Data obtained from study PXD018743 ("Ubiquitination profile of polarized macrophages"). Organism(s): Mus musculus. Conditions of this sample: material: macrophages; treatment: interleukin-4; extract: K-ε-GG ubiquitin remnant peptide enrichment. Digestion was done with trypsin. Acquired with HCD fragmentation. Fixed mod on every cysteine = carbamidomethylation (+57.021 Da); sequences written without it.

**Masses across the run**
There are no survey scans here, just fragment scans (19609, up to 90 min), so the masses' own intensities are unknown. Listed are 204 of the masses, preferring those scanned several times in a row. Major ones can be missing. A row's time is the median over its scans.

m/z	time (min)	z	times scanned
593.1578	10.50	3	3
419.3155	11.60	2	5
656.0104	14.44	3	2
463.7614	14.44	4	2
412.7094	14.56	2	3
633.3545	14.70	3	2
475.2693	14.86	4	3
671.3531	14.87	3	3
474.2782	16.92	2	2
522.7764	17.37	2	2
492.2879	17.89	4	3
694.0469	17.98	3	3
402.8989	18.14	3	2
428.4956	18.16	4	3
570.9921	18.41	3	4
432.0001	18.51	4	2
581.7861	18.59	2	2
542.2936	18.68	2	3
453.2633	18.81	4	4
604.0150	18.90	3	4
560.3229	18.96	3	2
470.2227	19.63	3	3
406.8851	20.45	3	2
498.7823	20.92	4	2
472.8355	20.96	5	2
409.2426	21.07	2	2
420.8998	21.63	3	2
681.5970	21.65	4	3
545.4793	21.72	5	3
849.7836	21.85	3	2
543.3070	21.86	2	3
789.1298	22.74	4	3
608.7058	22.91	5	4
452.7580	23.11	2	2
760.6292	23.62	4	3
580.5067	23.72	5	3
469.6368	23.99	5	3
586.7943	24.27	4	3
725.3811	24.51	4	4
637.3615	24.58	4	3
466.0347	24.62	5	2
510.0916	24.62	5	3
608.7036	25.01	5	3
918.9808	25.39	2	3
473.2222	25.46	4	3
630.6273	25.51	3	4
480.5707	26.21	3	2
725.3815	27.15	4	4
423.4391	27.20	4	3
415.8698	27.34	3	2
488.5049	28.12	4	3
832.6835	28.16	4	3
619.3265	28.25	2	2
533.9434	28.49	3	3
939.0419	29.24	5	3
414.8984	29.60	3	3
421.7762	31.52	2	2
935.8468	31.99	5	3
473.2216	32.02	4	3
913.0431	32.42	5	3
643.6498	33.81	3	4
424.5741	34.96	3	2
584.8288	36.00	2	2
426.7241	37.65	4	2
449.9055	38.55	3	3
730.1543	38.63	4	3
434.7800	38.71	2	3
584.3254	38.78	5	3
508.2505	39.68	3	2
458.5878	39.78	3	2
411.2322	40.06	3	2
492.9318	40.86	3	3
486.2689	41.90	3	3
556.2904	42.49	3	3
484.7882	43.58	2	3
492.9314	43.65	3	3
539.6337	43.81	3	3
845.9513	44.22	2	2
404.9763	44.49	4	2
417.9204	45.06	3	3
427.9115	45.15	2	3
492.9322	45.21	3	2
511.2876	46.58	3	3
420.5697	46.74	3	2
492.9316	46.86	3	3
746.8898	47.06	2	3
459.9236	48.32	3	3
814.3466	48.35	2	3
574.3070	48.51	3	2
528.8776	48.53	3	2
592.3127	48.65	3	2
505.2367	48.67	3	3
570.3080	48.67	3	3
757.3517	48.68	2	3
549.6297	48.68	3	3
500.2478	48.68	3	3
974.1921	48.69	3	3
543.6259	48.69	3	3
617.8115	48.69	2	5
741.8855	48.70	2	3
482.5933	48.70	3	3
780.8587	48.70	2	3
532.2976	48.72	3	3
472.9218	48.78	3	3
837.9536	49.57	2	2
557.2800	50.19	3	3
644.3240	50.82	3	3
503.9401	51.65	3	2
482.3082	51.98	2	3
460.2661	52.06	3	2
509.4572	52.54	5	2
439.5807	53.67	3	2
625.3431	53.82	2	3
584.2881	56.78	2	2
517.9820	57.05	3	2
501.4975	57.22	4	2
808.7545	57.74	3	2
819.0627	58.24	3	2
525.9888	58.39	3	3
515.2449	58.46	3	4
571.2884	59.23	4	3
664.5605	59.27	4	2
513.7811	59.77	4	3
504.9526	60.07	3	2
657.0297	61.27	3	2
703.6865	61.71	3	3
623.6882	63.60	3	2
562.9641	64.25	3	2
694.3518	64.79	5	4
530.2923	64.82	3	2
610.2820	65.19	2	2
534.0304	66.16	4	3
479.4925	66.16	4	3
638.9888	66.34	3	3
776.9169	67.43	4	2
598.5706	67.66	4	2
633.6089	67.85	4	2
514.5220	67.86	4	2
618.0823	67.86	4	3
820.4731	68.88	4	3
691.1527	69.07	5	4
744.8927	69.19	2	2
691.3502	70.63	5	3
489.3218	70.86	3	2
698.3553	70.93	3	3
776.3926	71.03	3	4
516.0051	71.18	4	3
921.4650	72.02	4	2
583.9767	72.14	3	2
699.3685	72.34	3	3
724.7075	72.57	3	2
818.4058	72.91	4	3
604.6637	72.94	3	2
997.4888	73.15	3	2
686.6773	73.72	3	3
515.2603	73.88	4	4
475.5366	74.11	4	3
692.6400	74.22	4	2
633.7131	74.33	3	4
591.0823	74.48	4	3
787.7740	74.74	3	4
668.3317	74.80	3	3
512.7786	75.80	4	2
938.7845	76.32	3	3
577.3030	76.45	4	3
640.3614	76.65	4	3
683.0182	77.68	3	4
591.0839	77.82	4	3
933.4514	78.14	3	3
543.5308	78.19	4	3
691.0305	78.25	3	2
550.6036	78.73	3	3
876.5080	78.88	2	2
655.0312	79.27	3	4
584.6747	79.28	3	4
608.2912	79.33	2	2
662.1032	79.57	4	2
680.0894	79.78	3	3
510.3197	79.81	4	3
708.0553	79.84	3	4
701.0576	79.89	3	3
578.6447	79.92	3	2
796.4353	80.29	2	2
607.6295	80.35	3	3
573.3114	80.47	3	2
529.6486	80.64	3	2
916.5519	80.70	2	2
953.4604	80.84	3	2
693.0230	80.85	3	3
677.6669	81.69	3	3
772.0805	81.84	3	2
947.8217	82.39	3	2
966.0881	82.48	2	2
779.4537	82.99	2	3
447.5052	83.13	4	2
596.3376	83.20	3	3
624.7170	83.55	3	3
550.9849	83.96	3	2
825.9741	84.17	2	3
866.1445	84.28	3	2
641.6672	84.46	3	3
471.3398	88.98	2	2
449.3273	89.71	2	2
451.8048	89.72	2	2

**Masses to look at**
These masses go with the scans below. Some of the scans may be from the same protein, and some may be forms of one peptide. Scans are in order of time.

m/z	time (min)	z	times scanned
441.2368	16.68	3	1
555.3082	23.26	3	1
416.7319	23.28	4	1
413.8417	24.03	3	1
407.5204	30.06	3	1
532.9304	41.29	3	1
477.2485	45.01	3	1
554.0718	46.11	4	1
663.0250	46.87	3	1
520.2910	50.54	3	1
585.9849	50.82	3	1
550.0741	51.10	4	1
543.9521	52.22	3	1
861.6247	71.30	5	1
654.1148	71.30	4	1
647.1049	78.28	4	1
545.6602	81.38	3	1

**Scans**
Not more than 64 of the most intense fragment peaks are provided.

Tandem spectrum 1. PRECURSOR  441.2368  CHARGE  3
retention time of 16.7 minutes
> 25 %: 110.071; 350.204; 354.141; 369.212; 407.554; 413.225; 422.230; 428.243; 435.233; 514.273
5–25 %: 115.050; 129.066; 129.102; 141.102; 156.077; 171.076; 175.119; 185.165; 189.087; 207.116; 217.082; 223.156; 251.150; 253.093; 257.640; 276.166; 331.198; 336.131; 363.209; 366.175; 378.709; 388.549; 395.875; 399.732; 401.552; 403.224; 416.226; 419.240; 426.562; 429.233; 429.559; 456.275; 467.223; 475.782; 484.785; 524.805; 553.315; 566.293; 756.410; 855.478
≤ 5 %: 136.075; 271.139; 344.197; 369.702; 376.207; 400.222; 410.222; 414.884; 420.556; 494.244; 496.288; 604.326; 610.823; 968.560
Likeliest peptide: TDHLVK[+114.0429]THTR (secure)
Source protein: Small ribosomal subunit protein uS5 (Rps2, P25444)
Matched peaks:
y8+++	369.212
imm. H	110.071
y4	514.273
p-H2O+++	435.233
y6++	428.243
y9+++	407.554
b3	354.141
y3	413.225
y7++	484.785
y2	276.166
y8++	553.315
int(HL)	251.150
y5++	378.709
y5	756.410
a2	189.087
int(DH)	253.093
y6	855.478
int(HL-CO)	223.156
y1	175.119
b4	467.223
b2	217.082
y3++	207.116
b3-H2O	336.131
y4++	257.640
b5	566.293
y7-H2O++	475.782
int(DHL)	366.175
y6-H2O++	419.240
y5-H2O++	369.702
y7	968.560
y9++	610.823

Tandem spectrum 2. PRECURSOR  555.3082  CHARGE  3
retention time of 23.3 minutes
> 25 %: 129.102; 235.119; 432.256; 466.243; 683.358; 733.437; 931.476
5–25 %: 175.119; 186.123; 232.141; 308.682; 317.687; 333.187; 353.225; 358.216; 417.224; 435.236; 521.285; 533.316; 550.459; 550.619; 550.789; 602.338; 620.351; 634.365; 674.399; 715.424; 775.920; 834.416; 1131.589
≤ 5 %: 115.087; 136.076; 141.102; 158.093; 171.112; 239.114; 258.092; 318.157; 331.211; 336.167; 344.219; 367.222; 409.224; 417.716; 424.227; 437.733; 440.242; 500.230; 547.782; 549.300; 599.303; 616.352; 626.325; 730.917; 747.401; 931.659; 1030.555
Likeliest peptide: IGKPHTVPCK[+114.0429]VTGR (secure)
Source protein: Small ribosomal subunit protein uS5 (Rps2, P25444)
Matched peaks:
y7++	466.243
y7	931.476
y4	432.256
y11++	683.358
int(PH)	235.119
b7	733.437
int(GK)	186.123
y5	674.399
y3	333.187
y6	834.416
y13++	775.920
y1	175.119
int(PHTV)	435.236
b7-H2O	715.424
b6-H2O++	308.682
y9	1131.589
b6++	317.687
b7-H2O++	358.216
y2	232.141
b5	533.316
b6	634.365
b2	171.112
y8	1030.555
int(PHT-H2O)	318.157
y6++	417.716
int(PCK[+114.0429])	500.230
p-H2O+++	549.300
b7++	367.222
int(PC)	258.092
y10-NH3++	626.325
int(PHT)	336.167
y12++	747.401
int(HT)	239.114
b6-H2O	616.352
b3-H2O++	141.102
y1-NH3	158.093

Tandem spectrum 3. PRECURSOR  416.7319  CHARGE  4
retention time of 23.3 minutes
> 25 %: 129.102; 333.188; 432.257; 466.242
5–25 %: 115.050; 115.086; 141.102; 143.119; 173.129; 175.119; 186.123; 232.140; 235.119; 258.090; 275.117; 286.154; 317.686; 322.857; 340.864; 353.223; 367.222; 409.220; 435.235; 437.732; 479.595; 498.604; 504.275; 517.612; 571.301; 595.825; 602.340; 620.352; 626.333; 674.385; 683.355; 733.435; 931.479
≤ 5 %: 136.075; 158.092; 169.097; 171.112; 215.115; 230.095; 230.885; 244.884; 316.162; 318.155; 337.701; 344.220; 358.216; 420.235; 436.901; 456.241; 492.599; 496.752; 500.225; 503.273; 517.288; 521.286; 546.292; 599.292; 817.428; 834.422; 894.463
The same neutral mass as scan 2, in a different charge state and at about the same time. The peaks in common include scan 2's y1, y2, y3, y4, y6, y7, y7++ and y11++.
Likeliest peptide: IGKPHTVPCK[+114.0429]VTGR (secure)
Source protein: Small ribosomal subunit protein uS5 (Rps2, P25444)
Matched peaks:
y3	333.188
y4	432.257
y7++	466.242
int(PH)	235.119
y1	175.119
b3-H2O++	141.102
int(GK)	186.123
y2	232.140
b7	733.435
b7++	367.222
y7	931.479
int(PC)	258.090
y12+++	498.604
y11++	683.355
int(PHTV)	435.235
y13+++	517.612
b6++	317.686
a2	143.119
y6	834.422
b7-H2O++	358.216
int(PC-CO)	230.095
y1-NH3	158.092
int(GKPH)	420.235
b2	171.112
y3-NH3	316.162
int(VPCK[+114.0429])	599.292
int(PCK[+114.0429])	500.225
y2-NH3	215.115
y5++	337.701

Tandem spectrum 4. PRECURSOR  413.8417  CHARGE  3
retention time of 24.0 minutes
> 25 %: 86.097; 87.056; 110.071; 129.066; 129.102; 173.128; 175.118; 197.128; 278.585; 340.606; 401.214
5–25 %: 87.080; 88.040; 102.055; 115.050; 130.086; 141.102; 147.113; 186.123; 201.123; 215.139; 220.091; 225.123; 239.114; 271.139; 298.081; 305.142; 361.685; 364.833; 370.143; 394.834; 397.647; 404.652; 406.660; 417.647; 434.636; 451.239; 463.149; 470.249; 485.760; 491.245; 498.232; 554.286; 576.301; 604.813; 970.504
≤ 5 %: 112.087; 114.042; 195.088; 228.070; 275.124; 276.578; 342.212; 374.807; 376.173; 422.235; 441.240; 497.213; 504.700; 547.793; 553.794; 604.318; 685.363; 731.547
Likeliest peptide: unidentified

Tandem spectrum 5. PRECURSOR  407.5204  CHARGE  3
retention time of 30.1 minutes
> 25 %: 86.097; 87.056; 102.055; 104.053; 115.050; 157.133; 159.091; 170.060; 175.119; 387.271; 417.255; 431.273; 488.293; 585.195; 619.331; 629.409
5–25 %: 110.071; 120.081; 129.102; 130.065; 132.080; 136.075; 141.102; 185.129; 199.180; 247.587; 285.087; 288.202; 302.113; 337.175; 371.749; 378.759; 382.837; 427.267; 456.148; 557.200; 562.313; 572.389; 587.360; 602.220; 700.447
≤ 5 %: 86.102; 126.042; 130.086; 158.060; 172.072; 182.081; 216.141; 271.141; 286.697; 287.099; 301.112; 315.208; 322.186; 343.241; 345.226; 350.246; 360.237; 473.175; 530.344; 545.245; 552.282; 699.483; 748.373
Likeliest peptide: WDGNEMAK[+114.0429]R (secure)
Source protein: BRISC and BRCA1-A complex member 2 (Babam2, Q8K3W0)
Matched peaks:
y3	488.293
imm. M	104.053
imm. W	159.091
y1	175.119
imm. N	87.056
imm. E	102.055
y2	417.255
b5-NH3	585.195
y4	619.331
b4-NH3	456.148
b5	602.220
b2	302.113
int(DGN)	287.099
b4	473.175
y5	748.373
int(GNE)	301.112

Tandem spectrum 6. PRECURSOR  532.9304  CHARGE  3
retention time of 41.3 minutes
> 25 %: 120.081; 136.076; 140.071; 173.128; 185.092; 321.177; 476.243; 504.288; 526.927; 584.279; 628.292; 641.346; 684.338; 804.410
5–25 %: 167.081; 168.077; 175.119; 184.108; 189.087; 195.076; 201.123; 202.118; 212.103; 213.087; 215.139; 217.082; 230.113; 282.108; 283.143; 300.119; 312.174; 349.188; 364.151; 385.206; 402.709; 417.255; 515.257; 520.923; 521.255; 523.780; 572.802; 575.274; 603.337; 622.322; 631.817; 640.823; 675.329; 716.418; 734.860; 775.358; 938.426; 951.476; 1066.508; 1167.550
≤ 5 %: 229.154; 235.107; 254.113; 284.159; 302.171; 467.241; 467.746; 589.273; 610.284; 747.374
Likeliest peptide: QTSLTDFYHSK[+114.0429]R (secure)
Source protein: Cyclin-dependent kinase inhibitor 1 (Cdkn1a, P39689)
Matched peaks:
y8++	584.279
y4	641.346
y3	504.288
p-H2O+++	526.927
imm. Y	136.076
y4++	321.177
imm. F	120.081
int(SL-CO)	173.128
y5	804.410
y6++	476.243
y10++	684.338
b6-H2O	628.292
y1	175.119
y5++	402.709
int(SL)	201.123
y9++	640.823
y2	417.255
y6	951.476
b7-H2O	775.358
int(TDF)	364.151
b2-H2O	212.103
y8	1167.550
y8-H2O++	575.274
int(TD)	217.082
y7	1066.508
a2	202.118
b2	230.113
b2-NH3	213.087
y10-H2O++	675.329
y4-H2O++	312.174
b8-H2O	938.426
int(TS)	189.087
y9-H2O++	631.817
b3-NH3	300.119
int(LT)	215.139
y11++	734.860
int(TSL)	302.171
int(TSL-H2O)	284.159
y6-H2O++ isotope	467.746
y6-H2O++	467.241

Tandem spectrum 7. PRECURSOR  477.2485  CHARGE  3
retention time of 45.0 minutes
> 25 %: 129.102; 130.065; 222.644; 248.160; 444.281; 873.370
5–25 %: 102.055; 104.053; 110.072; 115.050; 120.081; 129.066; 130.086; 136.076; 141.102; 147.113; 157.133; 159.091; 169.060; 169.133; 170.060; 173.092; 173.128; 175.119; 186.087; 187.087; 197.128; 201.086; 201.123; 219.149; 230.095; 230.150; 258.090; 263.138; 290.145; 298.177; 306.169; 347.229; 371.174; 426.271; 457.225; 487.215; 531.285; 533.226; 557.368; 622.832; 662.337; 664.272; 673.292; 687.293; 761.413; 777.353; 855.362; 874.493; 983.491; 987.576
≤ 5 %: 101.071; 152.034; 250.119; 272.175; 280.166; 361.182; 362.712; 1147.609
Likeliest peptide: AEDK[+114.0429]EWIPVTK (secure)
Source protein: Small ribosomal subunit protein uS5 (Rps2, P25444)
Matched peaks:
y4	444.281
y2	248.160
y4++	222.644
y1-H2O	129.102
b6	873.370
imm. W	159.091
a2	173.092
int(VT-CO)	173.128
b2	201.086
int(PV)	197.128
int(PV-CO)	169.133
y1	147.113
int(PVT)	298.177
b5	687.293
imm. E	102.055
y5	557.368
y3	347.229
int(VT)	201.123
y1-NH3	130.086
int(DK[+114.0429]EW)	673.292
y2-H2O	230.150
int(EDK[+114.0429])	487.215
y4-H2O	426.271
b6-H2O	855.362
int(PVT-H2O)	280.166

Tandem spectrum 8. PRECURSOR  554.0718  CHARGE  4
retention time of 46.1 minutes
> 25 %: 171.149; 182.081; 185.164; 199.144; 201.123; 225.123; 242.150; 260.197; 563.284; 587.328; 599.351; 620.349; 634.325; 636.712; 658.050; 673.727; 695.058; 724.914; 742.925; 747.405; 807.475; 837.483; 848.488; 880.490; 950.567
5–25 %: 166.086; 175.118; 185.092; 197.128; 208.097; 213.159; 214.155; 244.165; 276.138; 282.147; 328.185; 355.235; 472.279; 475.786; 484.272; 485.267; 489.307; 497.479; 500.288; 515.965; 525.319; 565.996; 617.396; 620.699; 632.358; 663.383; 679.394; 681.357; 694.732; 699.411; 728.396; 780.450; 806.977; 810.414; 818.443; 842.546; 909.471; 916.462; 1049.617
Likeliest peptide: LQLVM[+15.9949]KSGKYVLGYKQTLK (secure)
Source protein: Large ribosomal subunit protein eL30 (Rpl30, P62889)
Matched peaks:
y7	837.483
b2	242.150
y8	950.567
y17+++	658.050
b2-NH3	225.123
int(LV-CO)	185.164
y15+++	587.328
y13++	742.925
y14++ isotope	807.475
y15++	880.490
y16+++	620.349
y2	260.197
y15-CH4SO++	848.488
y8++	475.786
y14++	806.977
y6	780.450
y12++	699.411
y5	617.396
y9	1049.617
int(LV)	213.159
a2	214.155
int(M[+15.9949]K)	276.138
y4-NH3	472.279
y4	489.307
b11++	632.358
y9++	525.319
b3	355.235

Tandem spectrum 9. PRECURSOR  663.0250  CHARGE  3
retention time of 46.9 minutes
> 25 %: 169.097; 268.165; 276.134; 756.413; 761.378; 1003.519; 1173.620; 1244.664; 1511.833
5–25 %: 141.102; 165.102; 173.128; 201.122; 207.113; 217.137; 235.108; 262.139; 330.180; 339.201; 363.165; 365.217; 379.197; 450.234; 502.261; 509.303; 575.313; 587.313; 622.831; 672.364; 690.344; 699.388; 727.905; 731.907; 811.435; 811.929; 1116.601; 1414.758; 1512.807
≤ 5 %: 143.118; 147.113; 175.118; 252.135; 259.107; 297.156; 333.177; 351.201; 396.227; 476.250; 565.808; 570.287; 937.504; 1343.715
Likeliest peptide: ISFQPAVAGIK[+114.0429]ADK[+114.0429]ADK (favoured)
Source protein: Integral membrane protein 2C (Itm2c, Q91VK4), if the peptide is right
Matched peaks:
y13++	756.413
y9	1173.620
y10	1244.664
int(PA)	169.097
int(FQ)	276.134
y7	1003.519
y6	761.378
int(PAV)	268.165
y13	1511.833
y4	575.313
a2	173.128
b3-H2O	330.180
b2	201.122
y10++	622.831
y14-NH3++	811.929
int(PAVA)	339.201
int(SF)	235.108
int(SF-CO)	207.113
y14-H2O++	811.435
y2	262.139
y5	690.344
y11++	672.364
int(SFQ)	363.165
y9++	587.313
y8	1116.601
y7++	502.261
y12	1414.758
int(PA-CO)	141.102
int(PAVAGI)	509.303
y16++	937.504
y1	147.113
b4	476.250
y3	333.177
int(QPAV)	396.227
y11	1343.715
int(QPA)	297.156

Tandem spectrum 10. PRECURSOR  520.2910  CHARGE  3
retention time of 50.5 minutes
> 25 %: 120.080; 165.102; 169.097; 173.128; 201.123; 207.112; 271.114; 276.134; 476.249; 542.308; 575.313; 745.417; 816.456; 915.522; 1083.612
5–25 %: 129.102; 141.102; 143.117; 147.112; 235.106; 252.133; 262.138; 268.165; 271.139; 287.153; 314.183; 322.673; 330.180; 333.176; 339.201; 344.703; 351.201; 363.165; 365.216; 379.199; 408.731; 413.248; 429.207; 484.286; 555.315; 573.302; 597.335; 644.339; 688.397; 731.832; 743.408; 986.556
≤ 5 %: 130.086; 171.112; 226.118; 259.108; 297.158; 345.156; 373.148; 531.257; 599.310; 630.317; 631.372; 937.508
Likeliest peptide: ISFQPAVAGIK[+114.0429]ADK (secure)
Source protein: Integral membrane protein 2C (Itm2c, Q91VK4)
Matched peaks:
y7	816.456
y10	1083.612
y6	745.417
imm. F	120.080
y4	575.313
b4	476.249
y8	915.522
int(FQ)	276.134
y10++	542.308
int(PA)	169.097
b2	201.123
a2	173.128
int(SF-CO)	207.112
b6	644.339
int(PAV)	268.165
int(SF)	235.106
y11-H2O++	597.335
y3	333.176
int(PA-CO)	141.102
y9	986.556
int(SFQ)	363.165
y5	688.397
y7++	408.731
b3-H2O	330.180
int(AV-CO)	143.117
y5++	344.703
b5	573.302
b7	743.408
y1	147.112
int(AGIK[+114.0429])	484.286
int(GIK[+114.0429])	413.248
y2	262.138
y1-H2O	129.102
int(PAVA)	339.201
int(K[+114.0429]AD)	429.207
int(K[+114.0429]A)	314.183
y1-NH3	130.086
int(SFQ-H2O)	345.156
int(QPA)	297.158
int(AV)	171.112
int(QP)	226.118

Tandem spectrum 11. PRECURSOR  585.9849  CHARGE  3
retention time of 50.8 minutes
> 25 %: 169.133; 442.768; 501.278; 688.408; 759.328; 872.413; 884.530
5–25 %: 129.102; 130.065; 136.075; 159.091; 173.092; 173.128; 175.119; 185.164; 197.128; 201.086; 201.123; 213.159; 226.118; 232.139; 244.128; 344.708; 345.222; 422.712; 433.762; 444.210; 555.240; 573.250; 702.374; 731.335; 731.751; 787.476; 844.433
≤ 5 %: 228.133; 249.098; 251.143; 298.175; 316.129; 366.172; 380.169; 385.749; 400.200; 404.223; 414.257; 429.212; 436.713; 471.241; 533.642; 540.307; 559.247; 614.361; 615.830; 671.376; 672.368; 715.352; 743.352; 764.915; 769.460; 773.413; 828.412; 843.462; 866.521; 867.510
Likeliest peptide: AEDKEWIPVTK[+114.0429]LGR (secure)
Source protein: Small ribosomal subunit protein uS5 (Rps2, P25444)
Matched peaks:
y7	884.530
y5	688.408
y7++	442.768
b6	759.328
int(PV-CO)	169.133
b7	872.413
y6	787.476
int(PV)	197.128
y1	175.119
y3	345.222
b5	573.250
y2	232.139
b2	201.086
a6	731.335
y7-H2O++	433.762
b5-H2O	555.240
a2	173.092
int(VT)	201.123
int(DK)	244.128
y5++	344.708
b4	444.210
int(VT-CO)	173.128
imm. W	159.091
b6++	380.169
int(EW)	316.129
int(DKEW)	559.247
y7-H2O	866.521
y6-H2O	769.460
y7-NH3	867.510
int(PVT)	298.175
y5-NH3	671.376
b7++	436.713
int(EWI)	429.212

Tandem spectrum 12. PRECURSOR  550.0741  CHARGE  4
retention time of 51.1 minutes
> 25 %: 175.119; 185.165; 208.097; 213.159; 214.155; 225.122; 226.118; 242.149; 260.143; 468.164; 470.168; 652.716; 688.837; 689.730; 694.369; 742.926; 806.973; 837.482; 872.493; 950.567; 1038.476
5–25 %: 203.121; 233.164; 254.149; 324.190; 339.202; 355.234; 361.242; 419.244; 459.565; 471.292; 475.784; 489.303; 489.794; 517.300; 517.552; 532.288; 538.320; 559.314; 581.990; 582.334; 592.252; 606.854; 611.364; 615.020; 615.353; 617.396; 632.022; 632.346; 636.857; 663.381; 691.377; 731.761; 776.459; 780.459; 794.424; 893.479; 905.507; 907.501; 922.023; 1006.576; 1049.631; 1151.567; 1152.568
Against scan 8, the neutral mass is about 15.99 Da lighter. Recurring here: that scan's y5, y6, y7, y8, y8++, y9, y13++ and y14++. Moved by the same mass, divided by the ion's charge: scan 8's y15++ to 872.493, y16+++ to 615.020, y17+++ to 652.716.
Likeliest peptide: LQLVMKSGKYVLGYKQTLK (secure)
Source protein: Large ribosomal subunit protein eL30 (Rpl30, P62889)
Matched peaks:
b2	242.149
y7	837.482
y15++	872.493
y8	950.567
int(LV-CO)	185.165
y13++	742.926
y14++	806.973
y17+++	652.716
int(LV)	213.159
b2-NH3	225.122
a2	214.155
int(MK)	260.143
y8++	475.784
b11-H2O++	615.353
y16++	922.023
b3	355.234
y9	1049.631
y3	361.242
y4	489.303
y4-H2O	471.292
y16+++	615.020
y6	780.459
y14+++	538.320
y5	617.396
y10++	606.854
y7++	419.244

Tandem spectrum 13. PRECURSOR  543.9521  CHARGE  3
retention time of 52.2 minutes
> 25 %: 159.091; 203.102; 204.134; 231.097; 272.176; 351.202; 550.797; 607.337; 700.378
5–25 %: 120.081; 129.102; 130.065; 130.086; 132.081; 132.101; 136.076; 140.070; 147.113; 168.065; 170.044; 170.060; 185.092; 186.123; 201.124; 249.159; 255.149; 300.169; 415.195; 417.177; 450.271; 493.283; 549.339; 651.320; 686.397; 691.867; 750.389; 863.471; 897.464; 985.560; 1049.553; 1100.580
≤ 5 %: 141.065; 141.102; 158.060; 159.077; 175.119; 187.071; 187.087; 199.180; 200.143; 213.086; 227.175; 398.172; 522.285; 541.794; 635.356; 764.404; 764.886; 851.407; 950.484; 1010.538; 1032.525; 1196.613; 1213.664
Likeliest peptide: TEWLDGK[+114.0429]HVVFGK (secure)
Source protein: Peptidyl-prolyl cis-trans isomerase A (Ppia, P17742)
Matched peaks:
a2	203.102
imm. W	159.091
b2	231.097
y3	351.202
y11++	700.378
y2	204.134
y10++	607.337
y9++	550.797
int(WL-CO)	272.176
y1-H2O	129.102
y8++	493.283
y9	1100.580
y4	450.271
y6	686.397
y1	147.113
imm. F	120.081
y2-H2O	186.123
y5	549.339
y11-NH3++	691.867
y1-NH3	130.086
int(WLD)	415.195
int(WL)	300.169
y8	985.560
b3	417.177
y10	1213.664
b2-H2O	213.086
y9-H2O++	541.794

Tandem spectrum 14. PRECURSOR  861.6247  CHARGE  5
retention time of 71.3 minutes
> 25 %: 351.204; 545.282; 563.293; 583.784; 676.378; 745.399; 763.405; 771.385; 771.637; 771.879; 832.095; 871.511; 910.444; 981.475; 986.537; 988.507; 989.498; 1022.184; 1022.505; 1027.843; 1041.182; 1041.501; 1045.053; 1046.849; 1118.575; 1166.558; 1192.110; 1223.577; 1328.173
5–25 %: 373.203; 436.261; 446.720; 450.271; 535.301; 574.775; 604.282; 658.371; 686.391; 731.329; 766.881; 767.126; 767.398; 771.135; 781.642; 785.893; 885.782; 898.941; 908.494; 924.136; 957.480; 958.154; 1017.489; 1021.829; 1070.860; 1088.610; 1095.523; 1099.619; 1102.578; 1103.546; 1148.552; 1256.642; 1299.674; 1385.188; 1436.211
Compared with scan 13, the neutral mass is about 2674.25 Da heavier. Recurring here: that scan's y3, y4 and y6.
Likeliest peptide: HTGPGILSM[+15.9949]ANAGPNTNGSQFFICTAKTEWLDGKHVVFGK (secure)
Source protein: Peptidyl-prolyl cis-trans isomerase A (Ppia, P17742)
Matched peaks:
b6	563.293
b12++	583.784
b7	676.378
y27+++	1027.843
b13	1223.577
y17++	988.507
y18++	1045.053
y28+++	1046.849
y19++	1118.575
y3	351.204
b8-H2O	745.399
b12	1166.558
y23++	1328.173
b9	910.444
b6-H2O	545.282
y9	986.537
b8	763.405
b10	981.475
y20++	1192.110
y8	871.511
b14-CH4SO	1256.642
b11	1095.523
y6	686.391
b12-H2O++	574.775
y4	450.271
y24++	1385.188
y25+++	957.480
b9-H2O++	446.720
b8-H2O++	373.203
y16++	908.494
b7-H2O	658.371
y8++	436.261
y22++	1299.674
a6	535.301
y10	1099.619
y23+++	885.782
b12-H2O	1148.552

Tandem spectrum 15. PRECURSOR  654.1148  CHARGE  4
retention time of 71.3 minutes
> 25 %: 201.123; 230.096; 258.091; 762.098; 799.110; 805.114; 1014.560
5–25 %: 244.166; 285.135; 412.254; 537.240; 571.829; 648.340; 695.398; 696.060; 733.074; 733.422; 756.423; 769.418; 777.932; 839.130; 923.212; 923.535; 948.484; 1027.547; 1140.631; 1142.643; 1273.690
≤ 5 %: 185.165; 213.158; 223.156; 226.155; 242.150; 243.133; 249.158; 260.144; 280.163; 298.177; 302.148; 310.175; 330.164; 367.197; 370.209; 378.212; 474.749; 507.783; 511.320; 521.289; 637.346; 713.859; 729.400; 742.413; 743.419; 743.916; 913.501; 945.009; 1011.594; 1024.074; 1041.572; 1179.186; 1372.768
Likeliest peptide: SLESINSRLQLVMKSGKYVLGYK (secure)
Source protein: Large ribosomal subunit protein eL30 (Rpl30, P62889)
Matched peaks:
y21+++	805.114
y20+++	762.098
b2	201.123
y9	1014.560
y18+++	695.398
y11	1273.690
y10	1142.643
y10++	571.829
y11++	637.346
y13++ isotope	743.916
int(LV-CO)	185.165
b3	330.164
y13++	743.419
y3	367.197
y12	1372.768
y6	742.413
int(MK)	260.144
y9++	507.783
y2	310.175
int(LV)	213.158
int(LQ)	242.150
int(LE)	243.133

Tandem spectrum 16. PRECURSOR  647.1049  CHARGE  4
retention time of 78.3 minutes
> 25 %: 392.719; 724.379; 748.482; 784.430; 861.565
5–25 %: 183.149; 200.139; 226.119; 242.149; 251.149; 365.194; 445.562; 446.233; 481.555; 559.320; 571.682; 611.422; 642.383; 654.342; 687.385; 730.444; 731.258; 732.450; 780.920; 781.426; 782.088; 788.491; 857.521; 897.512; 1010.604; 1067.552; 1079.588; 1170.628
Likeliest peptide: LGAPLGTFHASLLHCLLPQLSSPR (probable)
Source protein: Cullin-associated NEDD8-dissociated protein 2 (Cand2, Q6ZQ73)
Matched peaks:
y7	784.430
y7++	392.719
y5	559.320
y21+++	782.088
y10	1170.628
y11++	654.342
y8	897.512
y6	687.385
y19++	1067.552
y9	1010.604
y4	446.233
int(PQ)	226.119
int(LH)	251.149
b3	242.149

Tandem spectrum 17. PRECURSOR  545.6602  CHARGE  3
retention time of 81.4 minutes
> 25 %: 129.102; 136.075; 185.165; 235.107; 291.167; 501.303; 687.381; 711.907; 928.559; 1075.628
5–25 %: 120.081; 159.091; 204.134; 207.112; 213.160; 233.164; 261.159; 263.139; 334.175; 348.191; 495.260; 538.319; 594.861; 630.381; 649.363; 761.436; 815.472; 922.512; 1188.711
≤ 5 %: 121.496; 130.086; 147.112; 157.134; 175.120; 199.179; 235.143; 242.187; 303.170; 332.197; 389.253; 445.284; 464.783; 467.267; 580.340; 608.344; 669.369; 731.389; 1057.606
Likeliest peptide: LVYAIFLKWPISGK (secure)
Source protein: Plasma alpha-L-fucosidase (Fuca2, Q99KR8)
Matched peaks:
a2	185.165
y5	501.303
imm. Y	136.075
int(YA)	235.107
y1-H2O	129.102
y6	687.381
y9	1075.628
y3	291.167
y12++	711.907
y8	928.559
imm. F	120.081
b2	213.160
y7	815.472
int(YAI)	348.191
int(YA-CO)	207.112
y10++	594.861
y9++	538.319
int(IF)	261.159
int(YAIF)	495.260
y11++	630.381
y2	204.134
int(IF-CO)	233.164
imm. W	159.091
int(VYA)	334.175
y10	1188.711
y13++	761.436
int(VY)	263.139
int(AIF)	332.197
y6-H2O	669.369
int(VY-CO)	235.143
y1-NH3	130.086
int(LK)	242.187
y8++	464.783
y9-H2O	1057.606
y1	147.112
int(FLK)	389.253

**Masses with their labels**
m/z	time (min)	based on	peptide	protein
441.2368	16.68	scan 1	TDHLVK[+114.0429]THTR	Rps2
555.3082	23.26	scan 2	IGKPHTVPCK[+114.0429]VTGR	Rps2
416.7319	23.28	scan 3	IGKPHTVPCK[+114.0429]VTGR	Rps2
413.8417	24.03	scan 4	unlabelled	-
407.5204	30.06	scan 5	WDGNEMAK[+114.0429]R	Babam2
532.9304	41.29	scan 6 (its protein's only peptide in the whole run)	QTSLTDFYHSK[+114.0429]R	Cdkn1a (rests on one peptide)
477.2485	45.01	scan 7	AEDK[+114.0429]EWIPVTK	Rps2
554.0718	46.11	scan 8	LQLVM[+15.9949]KSGKYVLGYKQTLK	Rpl30
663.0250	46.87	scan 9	ISFQPAVAGIK[+114.0429]ADK[+114.0429]ADK (uncertain)	Itm2c, if the peptide is right
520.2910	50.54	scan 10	ISFQPAVAGIK[+114.0429]ADK	Itm2c
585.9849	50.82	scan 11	AEDKEWIPVTK[+114.0429]LGR	Rps2
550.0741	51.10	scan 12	LQLVMKSGKYVLGYKQTLK	Rpl30
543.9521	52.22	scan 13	TEWLDGK[+114.0429]HVVFGK	Ppia
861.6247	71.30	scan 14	HTGPGILSM[+15.9949]ANAGPNTNGSQFFICTAKTEWLDGKHVVFGK	Ppia
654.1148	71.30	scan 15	SLESINSRLQLVMKSGKYVLGYK	Rpl30
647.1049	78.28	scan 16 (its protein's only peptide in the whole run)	LGAPLGTFHASLLHCLLPQLSSPR	Cand2 (rests on one peptide)
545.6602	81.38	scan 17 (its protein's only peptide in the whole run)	LVYAIFLKWPISGK	Fuca2 (rests on one peptide)

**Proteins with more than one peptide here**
- Scans 1, 2, 3, 7 and 11: 4 peptides of Small ribosomal subunit protein uS5 (Rps2, P25444). These scans cover residues 55-68, 174-187 and 270-279 of its 293 residues.
- Scans 8, 12 and 15: 2 peptides of Large ribosomal subunit protein eL30 (Rpl30, P62889). These scans cover residues 10-36 of its 115 residues.
- Scans 13 and 14: 2 peptides of Peptidyl-prolyl cis-trans isomerase A (Ppia, P17742). These scans cover residues 92-131 of its 164 residues.